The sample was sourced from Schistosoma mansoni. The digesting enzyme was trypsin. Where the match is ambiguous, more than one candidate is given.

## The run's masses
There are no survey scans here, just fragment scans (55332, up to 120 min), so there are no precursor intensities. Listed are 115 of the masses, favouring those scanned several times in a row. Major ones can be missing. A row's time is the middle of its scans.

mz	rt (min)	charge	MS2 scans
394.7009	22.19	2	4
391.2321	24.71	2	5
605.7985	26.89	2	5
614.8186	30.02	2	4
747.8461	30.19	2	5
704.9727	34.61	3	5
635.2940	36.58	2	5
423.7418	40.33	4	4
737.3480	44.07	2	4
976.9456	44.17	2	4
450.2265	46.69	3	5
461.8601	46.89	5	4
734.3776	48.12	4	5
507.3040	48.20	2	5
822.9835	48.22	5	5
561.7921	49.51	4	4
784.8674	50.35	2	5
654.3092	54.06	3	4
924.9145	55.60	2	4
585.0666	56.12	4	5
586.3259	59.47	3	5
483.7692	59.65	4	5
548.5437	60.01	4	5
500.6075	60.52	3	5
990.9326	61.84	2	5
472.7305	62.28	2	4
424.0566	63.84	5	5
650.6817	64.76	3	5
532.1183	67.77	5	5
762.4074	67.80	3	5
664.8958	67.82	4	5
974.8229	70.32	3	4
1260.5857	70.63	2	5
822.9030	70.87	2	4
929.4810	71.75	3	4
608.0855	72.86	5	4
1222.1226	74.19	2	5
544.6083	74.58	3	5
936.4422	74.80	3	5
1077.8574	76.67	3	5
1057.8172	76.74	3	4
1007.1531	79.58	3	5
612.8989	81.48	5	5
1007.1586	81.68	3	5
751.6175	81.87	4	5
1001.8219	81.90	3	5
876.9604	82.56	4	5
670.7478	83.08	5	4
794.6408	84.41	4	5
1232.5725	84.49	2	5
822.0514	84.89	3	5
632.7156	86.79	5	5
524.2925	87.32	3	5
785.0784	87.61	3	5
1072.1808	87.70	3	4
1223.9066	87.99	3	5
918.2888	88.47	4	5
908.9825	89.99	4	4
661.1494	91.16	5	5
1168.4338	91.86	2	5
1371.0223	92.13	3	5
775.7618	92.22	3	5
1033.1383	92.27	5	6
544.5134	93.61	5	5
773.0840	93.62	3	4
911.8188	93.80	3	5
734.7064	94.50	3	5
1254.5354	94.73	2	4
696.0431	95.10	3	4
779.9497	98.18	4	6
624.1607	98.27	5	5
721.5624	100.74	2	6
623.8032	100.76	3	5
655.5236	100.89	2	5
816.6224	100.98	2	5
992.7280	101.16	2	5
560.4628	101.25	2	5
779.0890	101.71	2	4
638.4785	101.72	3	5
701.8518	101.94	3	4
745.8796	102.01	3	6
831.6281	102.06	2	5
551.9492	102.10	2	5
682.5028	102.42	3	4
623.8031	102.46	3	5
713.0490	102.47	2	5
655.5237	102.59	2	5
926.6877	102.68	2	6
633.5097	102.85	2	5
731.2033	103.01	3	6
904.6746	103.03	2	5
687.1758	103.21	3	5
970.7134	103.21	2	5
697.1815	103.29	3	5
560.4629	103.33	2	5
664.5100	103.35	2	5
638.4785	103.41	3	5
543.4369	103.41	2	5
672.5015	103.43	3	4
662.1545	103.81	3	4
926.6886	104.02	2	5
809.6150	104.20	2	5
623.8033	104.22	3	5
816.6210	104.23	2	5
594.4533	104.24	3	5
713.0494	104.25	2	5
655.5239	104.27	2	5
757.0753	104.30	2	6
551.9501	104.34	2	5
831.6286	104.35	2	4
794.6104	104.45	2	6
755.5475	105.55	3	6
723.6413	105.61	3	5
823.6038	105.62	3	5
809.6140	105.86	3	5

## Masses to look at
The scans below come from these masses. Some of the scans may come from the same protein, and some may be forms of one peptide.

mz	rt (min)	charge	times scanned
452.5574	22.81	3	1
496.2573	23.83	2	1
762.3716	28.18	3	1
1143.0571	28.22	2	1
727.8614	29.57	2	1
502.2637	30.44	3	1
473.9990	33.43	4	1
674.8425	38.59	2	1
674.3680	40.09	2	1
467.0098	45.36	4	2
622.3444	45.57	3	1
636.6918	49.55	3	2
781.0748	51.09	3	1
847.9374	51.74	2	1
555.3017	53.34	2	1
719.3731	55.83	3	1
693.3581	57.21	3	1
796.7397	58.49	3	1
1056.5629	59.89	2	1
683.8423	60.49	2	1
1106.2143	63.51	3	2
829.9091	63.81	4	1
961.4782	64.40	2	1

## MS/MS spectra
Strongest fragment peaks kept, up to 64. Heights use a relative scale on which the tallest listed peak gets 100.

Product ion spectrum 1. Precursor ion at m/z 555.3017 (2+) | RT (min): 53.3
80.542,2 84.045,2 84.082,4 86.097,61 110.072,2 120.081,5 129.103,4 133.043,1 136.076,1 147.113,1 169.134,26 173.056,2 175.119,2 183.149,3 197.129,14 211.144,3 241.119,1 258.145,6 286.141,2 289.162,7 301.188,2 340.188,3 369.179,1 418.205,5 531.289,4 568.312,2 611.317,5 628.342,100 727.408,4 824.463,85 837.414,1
Fragment assignments:
- 84.045: E-18 immonium
- 86.097: L/I immonium
- 169.134: int PV-28
- 173.056: b2
- 175.119: y1
- 183.149: int IP-28
- 197.129: int PV
- 211.144: int IP
- 258.145: a3
- 286.141: b3
- 289.162: y3
- 340.188: int PLE
- 418.205: y4
- 531.289: y5
- 611.317: y6-17
- 628.342: y6
- 727.408: y7
- 824.463: y8
Candidates, best first:
#1 N[+0.9840]GIPVPLEGGR, 0.98
From: non-specific serine/threonine protein kinase (A0A5K4ELN3)

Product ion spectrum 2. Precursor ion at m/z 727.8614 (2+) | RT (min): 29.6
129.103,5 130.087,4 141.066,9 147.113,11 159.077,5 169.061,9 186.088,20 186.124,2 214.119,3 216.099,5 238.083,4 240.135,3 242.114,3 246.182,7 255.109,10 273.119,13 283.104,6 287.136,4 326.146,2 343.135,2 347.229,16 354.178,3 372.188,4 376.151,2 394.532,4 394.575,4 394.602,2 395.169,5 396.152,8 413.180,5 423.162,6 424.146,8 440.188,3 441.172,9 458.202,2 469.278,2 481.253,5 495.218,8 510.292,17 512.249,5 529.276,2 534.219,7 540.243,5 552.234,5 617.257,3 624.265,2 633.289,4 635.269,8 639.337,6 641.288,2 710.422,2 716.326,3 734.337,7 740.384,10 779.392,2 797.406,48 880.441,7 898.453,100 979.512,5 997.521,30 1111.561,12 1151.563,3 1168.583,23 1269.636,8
Fragment assignments:
- 129.103: y1-18
- 130.087: y1-17
- 141.066: int TG-18
- 147.113: y1
- 159.077: int TG
- 169.061: b2-17
- 186.088: b2
- 186.124: int NV-28
- 214.119: int NV
- 216.099: int NT
- 246.182: y2
- 255.109: int NTG-18
- 273.119: int NTG
- 287.136: b3
- 326.146: b4-18
- 347.229: y3
- 372.188: int TGNV
- 440.188: b5-18
- 441.172: b5-17
- 458.202: b5
- 510.292: y4
- 540.243: b6-17
- 639.337: y5
- 641.288: b7-17
- 740.384: y6
- 779.392: y7-18
- 797.406: y7
- 880.441: y8-18
- 898.453: y8
- 979.512: y9-18
- 997.521: y9
- 1111.561: y10
- 1151.563: y11-17
- 1168.583: y11
- 1269.636: y12
Candidates, best first:
#1 ANTGNVTGTEYTVK, 0.99
From: non-specific serine/threonine protein kinase (A0A5K4ELN3)

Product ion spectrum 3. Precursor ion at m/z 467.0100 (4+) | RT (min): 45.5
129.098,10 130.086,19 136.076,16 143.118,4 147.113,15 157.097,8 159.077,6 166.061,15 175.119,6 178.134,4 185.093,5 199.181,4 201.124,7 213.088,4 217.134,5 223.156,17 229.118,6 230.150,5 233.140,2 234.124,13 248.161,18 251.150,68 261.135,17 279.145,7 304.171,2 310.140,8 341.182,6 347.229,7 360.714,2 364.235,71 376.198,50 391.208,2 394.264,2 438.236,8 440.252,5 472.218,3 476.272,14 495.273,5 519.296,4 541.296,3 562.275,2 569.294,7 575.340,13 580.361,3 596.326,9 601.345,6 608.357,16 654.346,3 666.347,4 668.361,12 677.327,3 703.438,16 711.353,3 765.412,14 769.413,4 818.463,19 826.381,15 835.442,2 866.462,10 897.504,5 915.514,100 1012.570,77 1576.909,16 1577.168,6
Fragment assignments:
- 130.086: y1-17
- 147.113: y1
- 157.097: int SP-28
- 159.077: int TG
- 185.093: int SP
- 201.124: int VT
- 213.088: int PD
- 223.156: a2
- 229.118: int VE
- 230.150: y2-18
- 233.140: b2-18
- 248.161: y2
- 251.150: b2
- 310.140: int PPD
- 341.182: int PDK
- 347.229: y3
- 364.235: b3
- 438.236: int PPDK
- 440.252: int PDKV
- 476.272: y4
- 495.273: int HIPF
- 541.296: y10-18^2
- 569.294: int PDKVE
- 575.340: y5
- 580.361: a5
- 608.357: b5
- 666.347: int PPDKVE
- 668.361: int PDKVEV
- 703.438: y6
- 818.463: y7
- 835.442: b8-18
- 897.504: y8-18
- 915.514: y8
- 1012.570: y9
Candidates, best first:
#1 IHIPFTGSPPDKVEVTK, 0.99
From: non-specific serine/threonine protein kinase (A0A5K4ELN3)

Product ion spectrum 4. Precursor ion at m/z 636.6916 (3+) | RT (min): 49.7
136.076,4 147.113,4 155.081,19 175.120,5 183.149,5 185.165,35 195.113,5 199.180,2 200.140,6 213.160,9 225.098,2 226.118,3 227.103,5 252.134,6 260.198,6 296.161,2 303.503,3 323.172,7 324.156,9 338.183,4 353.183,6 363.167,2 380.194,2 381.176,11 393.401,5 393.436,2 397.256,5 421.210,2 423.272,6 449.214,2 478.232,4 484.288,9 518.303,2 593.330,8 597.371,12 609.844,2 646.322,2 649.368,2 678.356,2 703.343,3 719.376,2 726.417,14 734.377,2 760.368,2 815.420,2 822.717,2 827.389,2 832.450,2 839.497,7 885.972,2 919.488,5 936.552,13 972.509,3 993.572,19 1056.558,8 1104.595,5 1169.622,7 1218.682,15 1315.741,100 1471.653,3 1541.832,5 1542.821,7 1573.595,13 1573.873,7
Fragment assignments:
- 147.113: y1
- 155.081: int GP
- 185.165: a2
- 195.113: int PP
- 213.160: b2
- 225.098: int SH
- 226.118: int PQ
- 227.103: int PE
- 252.134: int GPP
- 260.198: y2
- 323.172: int PPQ
- 324.156: int PPE
- 338.183: int ISH
- 380.194: int PPQG
- 381.176: int GPPE
- 397.256: y3
- 421.210: int PPEP
- 484.288: y4
- 593.330: b6
- 597.371: y5
- 609.844: y11^2
- 646.322: int PPEPPQ
- 649.368: y12-18^2
- 726.417: y6
- 839.497: y7
- 936.552: y8
- 972.509: b10
- 993.572: y9
- 1104.595: y10-17
- 1218.682: y11
- 1315.741: y12
- 1541.832: y14
Candidates, best first:
#1 IVGPPEPPQGPLEISHIK, 0.99
From: non-specific serine/threonine protein kinase (A0A5K4ELN3)

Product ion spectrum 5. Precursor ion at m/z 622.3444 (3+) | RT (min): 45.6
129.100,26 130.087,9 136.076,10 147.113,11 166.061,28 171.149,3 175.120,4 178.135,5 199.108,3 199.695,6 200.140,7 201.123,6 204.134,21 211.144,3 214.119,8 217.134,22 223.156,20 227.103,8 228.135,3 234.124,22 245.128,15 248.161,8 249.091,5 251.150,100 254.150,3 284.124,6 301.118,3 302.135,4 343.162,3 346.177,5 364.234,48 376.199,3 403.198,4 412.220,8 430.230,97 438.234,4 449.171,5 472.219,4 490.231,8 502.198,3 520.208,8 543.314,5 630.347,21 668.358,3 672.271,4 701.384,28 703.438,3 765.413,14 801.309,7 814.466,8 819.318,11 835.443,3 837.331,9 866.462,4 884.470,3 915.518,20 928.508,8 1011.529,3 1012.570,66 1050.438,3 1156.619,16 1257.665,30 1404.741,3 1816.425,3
Same neutral mass as scan 3, in a different charge state and at about the same time. The peaks in common include that scan's b2, b3, y1, y2, y6, y8 and y9.
Fragment assignments:
- 130.087: y1-17
- 147.113: y1
- 223.156: a2
- 248.161: y2
- 251.150: b2
- 343.162: int TGSP
- 346.177: int PFT
- 364.234: b3
- 403.198: int PFTG
- 438.234: int PPDK
- 490.231: int PFTGS
- 703.438: y6
- 835.443: b8-18
- 915.518: y8
- 1012.570: y9
- 1156.619: y11
- 1257.665: y12
- 1404.741: y13
Candidates, best first:
#1 IHIPFTGSPPDKVEVTK, 0.99
From: non-specific serine/threonine protein kinase (A0A5K4ELN3)

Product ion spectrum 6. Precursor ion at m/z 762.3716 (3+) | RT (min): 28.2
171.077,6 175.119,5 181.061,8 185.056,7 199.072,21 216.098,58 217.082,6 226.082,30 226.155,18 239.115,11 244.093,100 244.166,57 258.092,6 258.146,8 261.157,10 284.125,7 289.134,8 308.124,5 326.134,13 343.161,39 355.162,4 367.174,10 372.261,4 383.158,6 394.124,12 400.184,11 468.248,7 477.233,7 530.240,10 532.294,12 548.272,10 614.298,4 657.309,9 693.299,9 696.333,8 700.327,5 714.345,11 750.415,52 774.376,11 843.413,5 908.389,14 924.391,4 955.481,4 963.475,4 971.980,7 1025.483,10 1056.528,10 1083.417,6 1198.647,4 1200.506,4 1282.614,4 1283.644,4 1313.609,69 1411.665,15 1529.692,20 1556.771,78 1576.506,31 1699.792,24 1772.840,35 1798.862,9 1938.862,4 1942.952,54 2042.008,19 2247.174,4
Fragment assignments:
- 199.072: int SE-18
- 216.098: a2
- 217.082: int SE
- 226.082: b2-18
- 226.155: y2-18
- 244.093: b2
- 244.166: y2
- 258.092: int PC[+57.0215]
- 258.146: int GLS
- 289.134: int C[+57.0215]K
- 326.134: b3-17
- 343.161: b3
- 372.261: y3
- 383.158: b4-17
- 400.184: b4
- 532.294: y4
- 614.298: int PVEC[+57.0215]K
- 843.413: y14^2
- 963.475: y17-17^2
- 971.980: y17^2
- 1198.647: y10
- 1556.771: y13
- 1772.840: y15
- 1942.952: y17
- 2042.008: y18
Candidates, best first:
#1 NEVGLSEPC[+57.0215]TANRPVEC[+57.0215]KPK, 0.99
From: non-specific serine/threonine protein kinase (A0A5K4ELN3)
Probably mixed in: THQYYSQYEC[+57.0215]SC[+57.0215]QATDNK (3+), giving b2 239.115, y2 261.157, b3 367.174, y4 477.233, b4 530.240, y5 548.272, b5 693.299, b7 908.389, y9 1083.417, b9 1200.506

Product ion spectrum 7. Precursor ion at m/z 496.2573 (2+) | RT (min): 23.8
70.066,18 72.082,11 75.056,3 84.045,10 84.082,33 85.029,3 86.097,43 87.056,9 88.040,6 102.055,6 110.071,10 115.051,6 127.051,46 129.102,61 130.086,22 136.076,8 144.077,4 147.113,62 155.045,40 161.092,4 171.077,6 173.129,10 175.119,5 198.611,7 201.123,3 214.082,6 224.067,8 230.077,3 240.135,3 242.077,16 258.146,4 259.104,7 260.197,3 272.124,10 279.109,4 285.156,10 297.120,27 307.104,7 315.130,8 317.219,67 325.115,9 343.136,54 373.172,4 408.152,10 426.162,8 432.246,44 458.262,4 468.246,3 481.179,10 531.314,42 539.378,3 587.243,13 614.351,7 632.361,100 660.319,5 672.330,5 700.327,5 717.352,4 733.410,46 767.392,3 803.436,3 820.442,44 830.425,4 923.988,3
Fragment assignments:
- 72.082: V immonium
- 84.082: K-17 immonium
- 86.097: L/I immonium
- 87.056: N immonium
- 88.040: D immonium
- 129.102: y1-18
- 130.086: y1-17
- 144.077: a2
- 147.113: y1
- 155.045: b2-17
- 173.129: int TV-28
- 201.123: int TV
- 242.077: b3-17
- 259.104: b3
- 260.197: y2
- 272.124: int VDG
- 317.219: y3
- 373.172: int TVDG
- 432.246: y4
- 531.314: y5
- 614.351: y6-18
- 632.361: y6
- 733.410: y7
- 820.442: y8
Candidates, best first:
#1 GNSTTVDGLK, 0.99
From: non-specific serine/threonine protein kinase (A0A5K4ELN3)

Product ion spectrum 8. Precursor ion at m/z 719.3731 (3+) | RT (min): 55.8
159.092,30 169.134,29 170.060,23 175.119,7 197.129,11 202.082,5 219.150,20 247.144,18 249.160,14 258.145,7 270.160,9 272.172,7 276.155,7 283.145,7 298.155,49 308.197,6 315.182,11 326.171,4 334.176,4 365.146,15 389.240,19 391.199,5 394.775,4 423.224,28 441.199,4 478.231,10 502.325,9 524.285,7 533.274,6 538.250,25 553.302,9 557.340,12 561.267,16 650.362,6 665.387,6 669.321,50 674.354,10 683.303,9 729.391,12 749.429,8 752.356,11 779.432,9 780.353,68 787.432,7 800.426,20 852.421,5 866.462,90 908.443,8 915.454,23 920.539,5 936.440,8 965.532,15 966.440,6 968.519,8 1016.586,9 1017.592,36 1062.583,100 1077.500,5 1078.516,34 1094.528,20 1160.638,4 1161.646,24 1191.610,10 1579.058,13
Fragment assignments:
- 159.092: W immonium
- 258.145: y2-18
- 276.155: y2
- 298.155: b2-17
- 308.197: int PPL
- 315.182: b2
- 326.171: int PLD
- 365.146: int SNY
- 389.240: y3
- 391.199: int NYI
- 423.224: int PPLD
- 441.199: int PLDD
- 478.231: int SNYI
- 502.325: y4
- 538.250: int PPLDD
- 561.267: int PVSNY
- 665.387: y5
- 674.354: int PVSNYI
- 779.432: y6
- 852.421: b7
- 866.462: y7
- 965.532: y8
- 1062.583: y9
- 1077.500: b10-17
- 1094.528: b10
Candidates, best first:
#1 WKPPLDDGGQPVSNYILEK, 0.99
From: non-specific serine/threonine protein kinase (A0A5K4ELN3)
Probably mixed in: IYGSPGIVFTVQR (2+), giving y1 175.119, b3 334.176, y5 650.362, y6 749.429, b8 787.432, y9 1016.586, y11 1160.638

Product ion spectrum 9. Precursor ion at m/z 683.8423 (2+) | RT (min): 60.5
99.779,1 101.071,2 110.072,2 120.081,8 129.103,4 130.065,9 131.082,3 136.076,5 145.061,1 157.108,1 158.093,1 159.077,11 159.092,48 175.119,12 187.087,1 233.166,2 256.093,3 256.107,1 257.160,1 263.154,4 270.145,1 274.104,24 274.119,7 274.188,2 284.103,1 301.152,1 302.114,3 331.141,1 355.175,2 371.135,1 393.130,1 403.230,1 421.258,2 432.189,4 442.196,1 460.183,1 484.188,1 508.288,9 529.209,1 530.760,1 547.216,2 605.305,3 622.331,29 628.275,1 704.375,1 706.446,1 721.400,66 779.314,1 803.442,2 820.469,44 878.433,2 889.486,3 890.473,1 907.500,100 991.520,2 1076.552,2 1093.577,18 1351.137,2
Fragment assignments:
- 120.081: F immonium
- 131.082: a2
- 157.108: y1-18
- 158.093: y1-17
- 159.077: b2
- 159.092: W immonium
- 175.119: y1
- 256.093: b3-18
- 256.107: int WS-18
- 257.160: y2-17
- 274.104: b3
- 274.119: int WS
- 274.188: y2
- 301.152: int VNS
- 302.114: int DW
- 421.258: y3
- 432.189: a4
- 460.183: b4
- 508.288: y4
- 529.209: b5-18
- 547.216: b5
- 605.305: y5-17
- 622.331: y5
- 628.275: b6-18
- 704.375: y6-17
- 721.400: y6
- 803.442: y7-17
- 820.469: y7
- 889.486: y8-18
- 890.473: y8-17
- 907.500: y8
- 1076.552: y9-17
- 1093.577: y9
Candidates, best first:
#1 TGDWSVVNSFVR, 0.99
From: non-specific serine/threonine protein kinase (A0A5K4ELN3)

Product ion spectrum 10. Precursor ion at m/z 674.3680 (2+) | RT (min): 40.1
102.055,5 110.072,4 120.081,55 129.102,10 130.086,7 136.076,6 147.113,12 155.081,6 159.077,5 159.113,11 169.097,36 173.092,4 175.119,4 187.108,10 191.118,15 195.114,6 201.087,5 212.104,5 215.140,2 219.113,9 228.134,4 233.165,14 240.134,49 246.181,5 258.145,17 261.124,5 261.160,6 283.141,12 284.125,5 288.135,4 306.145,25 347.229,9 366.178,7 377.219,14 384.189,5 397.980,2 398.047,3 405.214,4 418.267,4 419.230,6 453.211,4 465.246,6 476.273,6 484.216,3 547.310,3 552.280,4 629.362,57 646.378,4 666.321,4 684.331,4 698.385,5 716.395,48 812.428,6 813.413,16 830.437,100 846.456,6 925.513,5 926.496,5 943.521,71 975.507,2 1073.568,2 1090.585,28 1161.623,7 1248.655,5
Fragment assignments:
- 120.081: F immonium
- 129.102: y1-18
- 130.086: y1-17
- 147.113: y1
- 155.081: int AT-18
- 159.077: int SA
- 159.113: a2
- 169.097: b2-18
- 173.092: int AT
- 187.108: b2
- 191.118: int AF-28
- 212.104: int PN
- 219.113: int AF
- 228.134: int LN
- 233.165: int FL-28
- 240.134: b3-18
- 246.181: y2
- 258.145: b3
- 261.160: int FL
- 283.141: int PNA
- 288.135: int SAF-18
- 306.145: int SAF
- 347.229: y3
- 377.219: a4
- 384.189: int PNAT
- 405.214: b4
- 418.267: y4
- 419.230: int SAFL
- 629.362: y6
- 698.385: y7-18
- 716.395: y7
- 812.428: y8-18
- 813.413: y8-17
- 830.437: y8
- 925.513: y9-18
- 926.496: y9-17
- 943.521: y9
- 1073.568: y10-17
- 1090.585: y10
- 1161.623: y11
- 1248.655: y12
Candidates, best first:
#1 VSAFLNSPNATVK, 0.99
From: non-specific serine/threonine protein kinase (A0A5K4ELN3)

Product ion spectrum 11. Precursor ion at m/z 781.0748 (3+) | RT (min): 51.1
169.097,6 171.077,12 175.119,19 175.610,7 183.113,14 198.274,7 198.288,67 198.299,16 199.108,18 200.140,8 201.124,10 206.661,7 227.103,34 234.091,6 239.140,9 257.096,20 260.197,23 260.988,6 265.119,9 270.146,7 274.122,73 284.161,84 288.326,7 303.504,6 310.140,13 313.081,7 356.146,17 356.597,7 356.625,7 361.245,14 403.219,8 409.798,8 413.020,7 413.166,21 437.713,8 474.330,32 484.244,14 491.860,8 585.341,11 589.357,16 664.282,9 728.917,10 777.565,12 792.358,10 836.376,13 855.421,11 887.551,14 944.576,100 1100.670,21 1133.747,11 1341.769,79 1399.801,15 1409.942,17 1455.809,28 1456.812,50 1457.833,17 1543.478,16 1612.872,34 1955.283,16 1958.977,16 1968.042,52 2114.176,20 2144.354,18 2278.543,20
Fragment assignments:
- 260.197: y2
- 274.122: b2
- 356.146: int PEE
- 361.245: y3
- 413.166: int PEEG
- 474.330: y4
- 589.357: y5
- 887.551: y8
- 944.576: y9
- 1100.670: y11
- 1341.769: y14
- 1455.809: y16
- 1456.812: y16 13C
Candidates, best first:
#1 IC[+57.0215]TPEEGVGGPGSGVGGLKDITLK, 0.90
From: non-specific serine/threonine protein kinase (A0A5K4ELN3)

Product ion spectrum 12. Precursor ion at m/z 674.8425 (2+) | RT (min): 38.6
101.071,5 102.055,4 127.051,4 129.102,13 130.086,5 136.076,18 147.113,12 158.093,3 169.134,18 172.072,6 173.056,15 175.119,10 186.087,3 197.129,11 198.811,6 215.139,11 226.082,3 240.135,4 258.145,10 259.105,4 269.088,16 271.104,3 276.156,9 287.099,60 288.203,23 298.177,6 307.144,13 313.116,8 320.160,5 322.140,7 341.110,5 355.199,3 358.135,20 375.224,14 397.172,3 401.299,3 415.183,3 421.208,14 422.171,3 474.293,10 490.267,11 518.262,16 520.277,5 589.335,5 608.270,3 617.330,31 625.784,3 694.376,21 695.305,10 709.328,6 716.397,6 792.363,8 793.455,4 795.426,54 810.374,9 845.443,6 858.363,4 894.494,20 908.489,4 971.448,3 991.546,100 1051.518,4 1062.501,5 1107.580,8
Fragment assignments:
- 102.055: E immonium
- 129.102: y1-18
- 130.086: y1-17
- 136.076: Y immonium
- 147.113: y1
- 158.093: int NA-28
- 169.134: int PV-28
- 172.072: int GN
- 173.056: b2
- 186.087: int NA
- 197.129: int PV
- 258.145: y2-18
- 259.105: a3
- 269.088: b3-18
- 276.156: y2
- 287.099: b3
- 298.177: int PVT
- 320.160: int GYV
- 322.140: int TGY
- 341.110: b4-17
- 355.199: int PVTG
- 358.135: b4
- 375.224: y3
- 421.208: int VTGY
- 474.293: y4
- 518.262: int PVTGY
- 617.330: y12^2
- 694.376: y6
- 695.305: b8-17
- 795.426: y7
- 858.363: b9-17
- 894.494: y8
- 991.546: y9
Candidates, best first:
#1 DGNAPVTGYVVEK, 0.99
From: non-specific serine/threonine protein kinase (A0A5K4ELN3)

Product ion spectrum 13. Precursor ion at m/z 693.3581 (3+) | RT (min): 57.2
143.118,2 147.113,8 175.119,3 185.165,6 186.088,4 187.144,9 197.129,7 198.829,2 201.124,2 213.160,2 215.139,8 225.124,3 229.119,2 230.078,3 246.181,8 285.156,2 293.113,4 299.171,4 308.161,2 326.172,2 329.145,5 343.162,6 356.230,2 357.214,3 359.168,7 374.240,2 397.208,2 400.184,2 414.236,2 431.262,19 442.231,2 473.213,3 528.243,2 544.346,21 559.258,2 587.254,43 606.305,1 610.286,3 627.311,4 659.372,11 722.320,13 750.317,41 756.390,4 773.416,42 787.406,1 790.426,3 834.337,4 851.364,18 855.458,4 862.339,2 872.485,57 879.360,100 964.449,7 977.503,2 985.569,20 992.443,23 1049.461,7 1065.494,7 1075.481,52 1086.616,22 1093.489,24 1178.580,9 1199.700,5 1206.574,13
Fragment assignments:
- 147.113: y1
- 185.165: int LV-28
- 186.088: int GQ
- 187.144: int LT-28
- 197.129: int LT-18
- 201.124: int DL-28
- 213.160: int LV
- 215.139: int LT
- 229.119: int DL
- 230.078: int ND
- 246.181: y2
- 285.156: int GQV
- 293.113: int YE
- 299.171: int LGQ
- 329.145: int VND
- 343.162: int NDL
- 356.230: y3-18
- 357.214: y3-17
- 359.168: b3
- 374.240: y3
- 400.184: int NDLG
- 414.236: y4-17
- 431.262: y4
- 442.231: int LVND
- 473.213: b5
- 544.346: y5
- 559.258: a6
- 587.254: b6
- 659.372: y6
- 722.320: a7
- 750.317: b7
- 756.390: y7-17
- 773.416: y7
- 851.364: a8
- 855.458: y8-17
- 862.339: b8-17
- 872.485: y8
- 879.360: b8
- 964.449: a9
- 985.569: y9
- 992.443: b9
- 1065.494: a10
- 1075.481: b10-18
- 1086.616: y10
- 1093.489: b10
- 1178.580: a11
- 1199.700: y11
- 1206.574: b11
Candidates, best first:
#1 RSDGGNYELTLVNDLGQVK, 0.99
From: non-specific serine/threonine protein kinase (A0A5K4ELN3)

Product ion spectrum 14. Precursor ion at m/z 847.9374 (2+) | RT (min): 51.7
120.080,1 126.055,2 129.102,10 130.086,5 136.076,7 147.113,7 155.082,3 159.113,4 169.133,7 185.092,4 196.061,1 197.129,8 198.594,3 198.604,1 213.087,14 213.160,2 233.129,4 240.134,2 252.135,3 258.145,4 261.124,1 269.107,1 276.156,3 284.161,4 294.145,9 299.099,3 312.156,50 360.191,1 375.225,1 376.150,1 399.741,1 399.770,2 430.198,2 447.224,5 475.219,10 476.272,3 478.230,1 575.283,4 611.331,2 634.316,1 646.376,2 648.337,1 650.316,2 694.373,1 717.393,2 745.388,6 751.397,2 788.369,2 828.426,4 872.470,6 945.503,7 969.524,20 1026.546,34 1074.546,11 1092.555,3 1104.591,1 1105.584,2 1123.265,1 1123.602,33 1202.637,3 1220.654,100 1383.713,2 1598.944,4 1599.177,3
Fragment assignments:
- 129.102: y1-18
- 130.086: y1-17
- 136.076: Y immonium
- 147.113: y1
- 155.082: int PG
- 169.133: int PV-28
- 185.092: a2
- 197.129: int PV
- 213.087: b2
- 233.129: int YP-28
- 252.135: int PPG
- 258.145: y2-18
- 261.124: int YP
- 276.156: y2
- 284.161: a3
- 294.145: b3-18
- 312.156: b3
- 360.191: int PVY
- 375.225: y3
- 447.224: a4
- 475.219: b4
- 476.272: y4
- 478.230: int PGPPE
- 575.283: int PPGPPE
- 646.376: y6
- 872.470: y8
- 969.524: y9
- 1026.546: y10
- 1105.584: y11-18
- 1123.602: y11
- 1202.637: y12-18
- 1220.654: y12
- 1383.713: y13
Candidates, best first:
#1 DPVYPPGPPEGLTVEK, 0.99
From: non-specific serine/threonine protein kinase (A0A5K4ELN3)

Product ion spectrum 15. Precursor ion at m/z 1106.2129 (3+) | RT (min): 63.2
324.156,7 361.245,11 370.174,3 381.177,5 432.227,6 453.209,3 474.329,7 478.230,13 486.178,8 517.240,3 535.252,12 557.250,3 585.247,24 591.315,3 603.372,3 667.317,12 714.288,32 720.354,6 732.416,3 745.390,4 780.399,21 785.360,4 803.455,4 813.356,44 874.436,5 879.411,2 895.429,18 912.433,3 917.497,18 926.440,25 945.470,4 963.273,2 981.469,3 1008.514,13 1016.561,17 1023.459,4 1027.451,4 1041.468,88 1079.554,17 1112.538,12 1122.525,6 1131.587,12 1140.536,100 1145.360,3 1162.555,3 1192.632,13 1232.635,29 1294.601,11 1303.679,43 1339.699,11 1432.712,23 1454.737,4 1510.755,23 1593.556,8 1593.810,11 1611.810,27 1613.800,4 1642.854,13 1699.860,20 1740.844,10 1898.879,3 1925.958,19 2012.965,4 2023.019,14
Fragment assignments:
- 324.156: int PPE
- 361.245: y3
- 381.177: int GPPE
- 474.329: y4
- 478.230: int PGPPE
- 486.178: b4
- 535.252: int PGPPEG
- 557.250: a5
- 585.247: b5
- 591.315: int PPEGPL
- 603.372: y5
- 714.288: b6
- 732.416: y6
- 785.360: a7
- 803.455: y7
- 813.356: b7
- 917.497: y8
- 926.440: b8
- 1016.561: y9
- 1023.459: b9-18
- 1041.468: b9
- 1112.538: a10
- 1122.525: b10-18
- 1131.587: y10
- 1140.536: b10
- 1232.635: y11
- 1294.601: b12
- 1303.679: y12
- 1432.712: y13
- 1642.854: y15
- 1699.860: y16
- 1925.958: y18
- 2023.019: y19
Candidates, best first:
#1 TSC[+57.0215]HVEVLDVPGPPEGPLEATDVNAEEITLK, 0.99
From: non-specific serine/threonine protein kinase (A0A5K4ELN3)

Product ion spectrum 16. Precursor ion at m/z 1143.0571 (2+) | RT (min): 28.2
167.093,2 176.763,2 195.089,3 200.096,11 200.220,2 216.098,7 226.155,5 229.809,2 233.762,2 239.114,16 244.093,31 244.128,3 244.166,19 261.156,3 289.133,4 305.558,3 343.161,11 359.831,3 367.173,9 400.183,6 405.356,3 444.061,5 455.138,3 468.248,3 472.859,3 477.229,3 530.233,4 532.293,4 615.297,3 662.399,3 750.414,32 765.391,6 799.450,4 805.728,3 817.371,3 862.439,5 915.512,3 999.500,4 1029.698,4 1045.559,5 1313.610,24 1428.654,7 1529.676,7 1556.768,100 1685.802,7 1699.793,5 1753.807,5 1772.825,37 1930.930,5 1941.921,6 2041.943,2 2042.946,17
The same neutral mass as scan 6, in a different charge state and at about the same time. The peaks in common include scan 6's b2, b3, b4, y2, y4 and y13.
Fragment assignments:
- 216.098: a2
- 226.155: y2-18
- 244.093: b2
- 244.166: y2
- 289.133: int C[+57.0215]K
- 343.161: b3
- 400.183: b4
- 532.293: y4
- 1428.654: b13
- 1556.768: y13
- 1685.802: y14
- 1753.807: b16
- 2041.943: b18
Candidates, best first:
#1 NEVGLSEPC[+57.0215]TANRPVEC[+57.0215]KPK, 0.90
From: non-specific serine/threonine protein kinase (A0A5K4ELN3)

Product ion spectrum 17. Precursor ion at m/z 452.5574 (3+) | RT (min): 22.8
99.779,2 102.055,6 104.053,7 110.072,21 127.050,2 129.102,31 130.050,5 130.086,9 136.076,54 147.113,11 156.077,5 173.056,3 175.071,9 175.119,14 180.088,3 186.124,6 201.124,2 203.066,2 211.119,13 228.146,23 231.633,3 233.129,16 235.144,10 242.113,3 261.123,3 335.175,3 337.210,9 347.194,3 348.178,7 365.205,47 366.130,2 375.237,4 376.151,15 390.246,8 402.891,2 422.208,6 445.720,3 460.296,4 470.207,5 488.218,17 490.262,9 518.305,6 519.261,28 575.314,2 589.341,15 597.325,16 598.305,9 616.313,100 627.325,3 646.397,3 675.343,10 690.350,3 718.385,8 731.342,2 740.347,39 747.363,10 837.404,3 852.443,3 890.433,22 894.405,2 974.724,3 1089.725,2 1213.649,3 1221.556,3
Fragment assignments:
- 104.053: M immonium
- 110.072: H immonium
- 129.102: y1-18
- 130.086: y1-17
- 136.076: Y immonium
- 147.113: y1
- 211.119: b2-17
- 228.146: b2
- 231.633: b4^2
- 233.129: int PY-28
- 242.113: int PSG
- 261.123: int PY
- 335.175: y3
- 337.210: a3
- 347.194: b3-18
- 348.178: b3-17
- 365.205: b3
- 376.151: int PYD
- 422.208: y4
- 470.207: int PPSGM
- 519.261: y5
- 598.305: y6-18
- 616.313: y6
- 731.342: y7
- 740.347: b6
- 837.404: b7
- 894.405: y8
Candidates, best first:
#1 ARHPYDPPSGMK, 0.99
From: non-specific serine/threonine protein kinase (A0A5K4ELN3)

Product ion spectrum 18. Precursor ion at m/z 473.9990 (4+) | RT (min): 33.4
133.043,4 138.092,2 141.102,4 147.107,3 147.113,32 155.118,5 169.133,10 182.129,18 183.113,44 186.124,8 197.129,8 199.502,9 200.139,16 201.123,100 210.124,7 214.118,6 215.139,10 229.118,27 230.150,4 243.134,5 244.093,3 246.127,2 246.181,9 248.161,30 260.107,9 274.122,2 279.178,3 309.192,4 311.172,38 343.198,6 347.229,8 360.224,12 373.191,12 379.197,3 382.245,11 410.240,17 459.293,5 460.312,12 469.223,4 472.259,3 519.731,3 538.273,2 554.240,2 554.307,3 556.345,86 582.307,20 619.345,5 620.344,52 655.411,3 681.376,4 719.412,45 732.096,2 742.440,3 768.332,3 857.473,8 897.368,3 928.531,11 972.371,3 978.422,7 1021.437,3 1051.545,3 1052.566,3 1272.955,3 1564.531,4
Fragment assignments:
- 147.113: y1
- 201.123: a2
- 229.118: b2
- 230.150: y4^2
- 246.181: y2
- 311.172: int PVN
- 343.198: y3-17
- 360.224: y3
- 410.240: int VPVN
- 459.293: y4
- 556.345: y5
- 655.411: y6
- 742.440: y7
- 857.473: y8
- 1051.545: y10
Candidates, best first:
#1 IDLENEKGHDSVPVNVK, 0.99
From: non-specific serine/threonine protein kinase (A0A5K4ELN3)
Probably mixed in: QVVC[+57.0215]LVTK (2+), giving y2 248.161, y3 347.229, y4 460.312, y5 620.344, y6 719.412

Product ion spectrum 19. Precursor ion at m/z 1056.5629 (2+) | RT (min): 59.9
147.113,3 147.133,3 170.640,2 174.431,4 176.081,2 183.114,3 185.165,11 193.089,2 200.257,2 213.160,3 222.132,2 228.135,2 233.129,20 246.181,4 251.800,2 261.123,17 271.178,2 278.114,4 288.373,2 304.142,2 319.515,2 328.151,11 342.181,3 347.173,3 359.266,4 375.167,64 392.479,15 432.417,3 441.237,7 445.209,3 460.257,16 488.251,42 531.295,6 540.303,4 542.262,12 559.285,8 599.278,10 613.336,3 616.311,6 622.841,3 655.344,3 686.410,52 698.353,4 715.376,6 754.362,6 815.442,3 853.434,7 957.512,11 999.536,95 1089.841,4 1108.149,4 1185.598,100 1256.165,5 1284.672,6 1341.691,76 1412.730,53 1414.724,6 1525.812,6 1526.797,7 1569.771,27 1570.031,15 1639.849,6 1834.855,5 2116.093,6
Fragment assignments:
- 147.113: y1
- 185.165: a2
- 213.160: b2
- 228.135: int NL
- 233.129: int PY-28
- 246.181: y2
- 261.123: int PY
- 278.114: int YN
- 328.151: int EPT
- 359.266: y3
- 375.167: int PYN
- 441.237: int PTEL
- 488.251: int PYNL
- 540.303: int PTELV
- 559.285: int PYNLA
- 616.311: int PYNLAG
- 686.410: y6
- 698.353: y14-17^2
- 999.536: y9
- 1185.598: y11
- 1284.672: y12
- 1341.691: y13
- 1412.730: y14
- 1525.812: y15
- 1639.849: y16
Candidates, best first:
#1 IVPYNLAGVGEPSEPTELVK, 0.99
From: non-specific serine/threonine protein kinase (A0A5K4ELN3)

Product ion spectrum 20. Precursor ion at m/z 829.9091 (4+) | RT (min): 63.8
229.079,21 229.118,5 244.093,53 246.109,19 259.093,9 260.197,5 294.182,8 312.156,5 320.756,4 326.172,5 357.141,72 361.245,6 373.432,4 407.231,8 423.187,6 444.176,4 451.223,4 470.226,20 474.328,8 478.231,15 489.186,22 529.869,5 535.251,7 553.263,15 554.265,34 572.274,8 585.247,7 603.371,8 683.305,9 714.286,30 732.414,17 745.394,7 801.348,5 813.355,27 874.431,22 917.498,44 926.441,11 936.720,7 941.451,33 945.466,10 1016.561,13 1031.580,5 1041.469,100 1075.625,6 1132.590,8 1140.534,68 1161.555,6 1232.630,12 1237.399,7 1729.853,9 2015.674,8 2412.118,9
Same neutral mass as scan 15, at another charge. Recurring here: scan 15's b10, y3, y4, y5, y6, y8, y9 and y11.
Fragment assignments:
- 229.118: int VE
- 259.093: int EE
- 260.197: y2
- 312.156: int DVP
- 361.245: y3
- 474.328: y4
- 478.231: int PGPPE
- 535.251: int PGPPEG
- 585.247: b5
- 603.371: y5
- 714.286: b6
- 732.414: y6
- 813.355: b7
- 917.498: y8
- 926.441: b8
- 1016.561: y9
- 1041.469: b9
- 1140.534: b10
- 1232.630: y11
Candidates, best first:
#1 TSC[+57.0215]HVEVLDVPGPPEGPLEATDVNAEEITLK, 0.90
From: non-specific serine/threonine protein kinase (A0A5K4ELN3)

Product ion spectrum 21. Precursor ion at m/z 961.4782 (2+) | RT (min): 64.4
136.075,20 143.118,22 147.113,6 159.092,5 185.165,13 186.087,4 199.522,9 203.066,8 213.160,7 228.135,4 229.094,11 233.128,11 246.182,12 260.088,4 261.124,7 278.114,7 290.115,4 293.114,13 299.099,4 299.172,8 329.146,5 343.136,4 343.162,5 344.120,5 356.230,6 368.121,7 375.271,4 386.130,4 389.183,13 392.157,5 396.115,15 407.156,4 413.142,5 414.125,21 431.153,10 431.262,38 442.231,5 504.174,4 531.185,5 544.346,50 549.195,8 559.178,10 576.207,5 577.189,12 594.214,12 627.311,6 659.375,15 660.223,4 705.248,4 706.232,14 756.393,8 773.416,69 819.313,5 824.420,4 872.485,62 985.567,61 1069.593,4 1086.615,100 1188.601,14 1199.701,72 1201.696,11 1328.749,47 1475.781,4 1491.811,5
Relative to scan 13, this peptide measures about 156.11 Da lighter. Recurring here: scan 13's y4, y5, y6, y7, y8, y9, y10 and y11. Moved by the same mass: that scan's b6 to 431.153 (b5 here), b7 to 594.214 (b6 here).
Fragment assignments:
- 136.075: Y immonium
- 147.113: y1
- 185.165: int LV-28
- 186.087: int GQ
- 203.066: b2
- 213.160: int LV
- 228.135: int QV
- 229.094: int GGN
- 246.182: y2
- 260.088: b3
- 278.114: int NY
- 293.114: int YE
- 299.099: b4-18
- 299.172: int LGQ
- 329.146: int VND
- 343.162: int NDL
- 344.120: int DGGN
- 356.230: y3-18
- 392.157: int GGNY
- 407.156: int NYE
- 413.142: b5-18
- 414.125: b5-17
- 431.153: b5
- 431.262: y4
- 442.231: int LVND
- 544.346: y5
- 576.207: b6-18
- 577.189: b6-17
- 594.214: b6
- 659.375: y6
- 705.248: b7-18
- 706.232: b7-17
- 756.393: y7-17
- 773.416: y7
- 819.313: b8-17
- 872.485: y8
- 985.567: y9
- 1069.593: y10-17
- 1086.615: y10
- 1199.701: y11
- 1328.749: y12
- 1491.811: y13
Candidates, best first:
#1 SDGGNYELTLVNDLGQVK, 0.99
From: non-specific serine/threonine protein kinase (A0A5K4ELN3)

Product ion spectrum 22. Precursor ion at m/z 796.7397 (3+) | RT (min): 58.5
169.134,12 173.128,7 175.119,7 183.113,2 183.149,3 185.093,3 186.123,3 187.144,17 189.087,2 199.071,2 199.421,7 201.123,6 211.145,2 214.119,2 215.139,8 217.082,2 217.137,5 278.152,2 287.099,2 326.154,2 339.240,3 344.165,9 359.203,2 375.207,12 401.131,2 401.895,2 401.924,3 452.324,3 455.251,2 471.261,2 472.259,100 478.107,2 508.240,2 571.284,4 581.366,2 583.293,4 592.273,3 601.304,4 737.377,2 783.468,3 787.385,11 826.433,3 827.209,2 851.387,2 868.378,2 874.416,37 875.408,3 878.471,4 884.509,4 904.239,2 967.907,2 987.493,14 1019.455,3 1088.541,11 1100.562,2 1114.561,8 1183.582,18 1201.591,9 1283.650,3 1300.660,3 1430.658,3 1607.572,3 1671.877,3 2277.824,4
Fragment assignments:
- 173.128: int VT-28
- 183.113: int VT-18
- 183.149: int PI-28
- 187.144: int TL-28
- 189.087: int TD-28
- 199.071: int TD-18
- 201.123: int VT
- 211.145: int PI
- 215.139: int TL
- 217.082: int TD
- 278.152: y2
- 326.154: int PPM
- 339.240: b3
- 375.207: y3
- 452.324: b4
- 472.259: y4
- 581.366: b5
- 583.293: y5-18
- 601.304: y5
- 783.468: b7
- 787.385: y6
- 874.416: y7
- 884.509: b8
- 987.493: y8
- 1088.541: y9
- 1114.561: b10
- 1183.582: b11-18
- 1201.591: b11
- 1283.650: b12-17
- 1300.660: b12
Candidates, best first:
#1 KPIIETTTDDSVTLSWEPPMK, 0.99
From: non-specific serine/threonine protein kinase (A0A5K4ELN3)

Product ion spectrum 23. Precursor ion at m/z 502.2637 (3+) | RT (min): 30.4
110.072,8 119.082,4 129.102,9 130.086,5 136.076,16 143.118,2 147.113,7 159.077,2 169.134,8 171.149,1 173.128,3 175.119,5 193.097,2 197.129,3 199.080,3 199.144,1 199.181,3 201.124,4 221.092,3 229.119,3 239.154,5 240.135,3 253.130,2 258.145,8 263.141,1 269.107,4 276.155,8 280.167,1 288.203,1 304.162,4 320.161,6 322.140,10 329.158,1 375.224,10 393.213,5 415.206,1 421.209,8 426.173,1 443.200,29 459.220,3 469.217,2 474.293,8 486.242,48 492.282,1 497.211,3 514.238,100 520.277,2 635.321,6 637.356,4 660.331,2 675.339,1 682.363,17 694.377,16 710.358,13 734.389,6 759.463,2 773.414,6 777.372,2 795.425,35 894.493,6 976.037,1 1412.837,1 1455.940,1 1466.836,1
Against scan 12, this peptide measures about 156.10 Da heavier. Recurring here: that scan's y1, y2, y3, y4, y6, y7 and y8. Shifted by that mass: that scan's b2 to 329.158 (b3 here), b3 to 443.200 (b4 here), b4 to 514.238 (b5 here).
Fragment assignments:
- 129.102: y1-18
- 130.086: y1-17
- 136.076: Y immonium
- 147.113: y1
- 159.077: int TG
- 169.134: int PV-28
- 171.149: int VV-28
- 173.128: int VT-28
- 193.097: int GY-28
- 197.129: int PV
- 199.144: int VV
- 201.124: int VT
- 221.092: int GY
- 229.119: int VE
- 258.145: y2-18
- 263.141: int YV
- 276.155: y2
- 320.161: int GYV
- 322.140: int TGY
- 329.158: b3
- 375.224: y3
- 415.206: a4
- 421.209: int VTGY
- 426.173: b4-17
- 443.200: b4
- 474.293: y4
- 486.242: a5
- 497.211: b5-17
- 514.238: b5
- 637.356: y5
- 682.363: a7
- 694.377: y6
- 710.358: b7
- 795.425: y7
- 894.493: y8
Candidates, best first:
#1 RDGNAPVTGYVVEK, 0.99
From: non-specific serine/threonine protein kinase (A0A5K4ELN3)

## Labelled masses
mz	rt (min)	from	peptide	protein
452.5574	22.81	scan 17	ARHPYDPPSGMK	non-specific serine/threonine protein kinase (A0A5K4ELN3)
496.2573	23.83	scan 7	GNSTTVDGLK	non-specific serine/threonine protein kinase (A0A5K4ELN3)
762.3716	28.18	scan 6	NEVGLSEPC[+57.0215]TANRPVEC[+57.0215]KPK	non-specific serine/threonine protein kinase (A0A5K4ELN3)
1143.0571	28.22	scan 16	NEVGLSEPC[+57.0215]TANRPVEC[+57.0215]KPK	non-specific serine/threonine protein kinase (A0A5K4ELN3)
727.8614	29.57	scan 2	ANTGNVTGTEYTVK	non-specific serine/threonine protein kinase (A0A5K4ELN3)
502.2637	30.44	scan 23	RDGNAPVTGYVVEK	non-specific serine/threonine protein kinase (A0A5K4ELN3)
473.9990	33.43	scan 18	IDLENEKGHDSVPVNVK	non-specific serine/threonine protein kinase (A0A5K4ELN3)
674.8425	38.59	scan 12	DGNAPVTGYVVEK	non-specific serine/threonine protein kinase (A0A5K4ELN3)
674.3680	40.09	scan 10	VSAFLNSPNATVK	non-specific serine/threonine protein kinase (A0A5K4ELN3)
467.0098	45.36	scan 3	IHIPFTGSPPDKVEVTK	non-specific serine/threonine protein kinase (A0A5K4ELN3)
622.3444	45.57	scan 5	IHIPFTGSPPDKVEVTK	non-specific serine/threonine protein kinase (A0A5K4ELN3)
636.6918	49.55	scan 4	IVGPPEPPQGPLEISHIK	non-specific serine/threonine protein kinase (A0A5K4ELN3)
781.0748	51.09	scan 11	IC[+57.0215]TPEEGVGGPGSGVGGLKDITLK	non-specific serine/threonine protein kinase (A0A5K4ELN3)
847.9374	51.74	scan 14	DPVYPPGPPEGLTVEK	non-specific serine/threonine protein kinase (A0A5K4ELN3)
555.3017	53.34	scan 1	N[+0.9840]GIPVPLEGGR	non-specific serine/threonine protein kinase (A0A5K4ELN3)
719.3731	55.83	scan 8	WKPPLDDGGQPVSNYILEK	non-specific serine/threonine protein kinase (A0A5K4ELN3)
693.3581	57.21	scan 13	RSDGGNYELTLVNDLGQVK	non-specific serine/threonine protein kinase (A0A5K4ELN3)
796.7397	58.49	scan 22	KPIIETTTDDSVTLSWEPPMK	non-specific serine/threonine protein kinase (A0A5K4ELN3)
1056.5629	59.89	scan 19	IVPYNLAGVGEPSEPTELVK	non-specific serine/threonine protein kinase (A0A5K4ELN3)
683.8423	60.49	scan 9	TGDWSVVNSFVR	non-specific serine/threonine protein kinase (A0A5K4ELN3)
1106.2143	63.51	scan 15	TSC[+57.0215]HVEVLDVPGPPEGPLEATDVNAEEITLK	non-specific serine/threonine protein kinase (A0A5K4ELN3)
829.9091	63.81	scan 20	TSC[+57.0215]HVEVLDVPGPPEGPLEATDVNAEEITLK	non-specific serine/threonine protein kinase (A0A5K4ELN3)
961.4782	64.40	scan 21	SDGGNYELTLVNDLGQVK	non-specific serine/threonine protein kinase (A0A5K4ELN3)

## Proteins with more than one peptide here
- Scans 1, 2, 3, 4, 5, 6, 7, 8, 9, 10, 11, 12, 13, 14, 15, 16, 17, 18, 19, 20, 21, 22 and 23: 20 peptides of non-specific serine/threonine protein kinase (A0A5K4ELN3). These scans cover residues 1843-1858, 1873-1886, 1947-1970, 2041-2109, 2120-2132, 2164-2196, 2217-2230, 2242-2261, 2289-2316, 2343-2377, 2408-2419, 2521-2530 and 2543-2562 of its 6393 residues.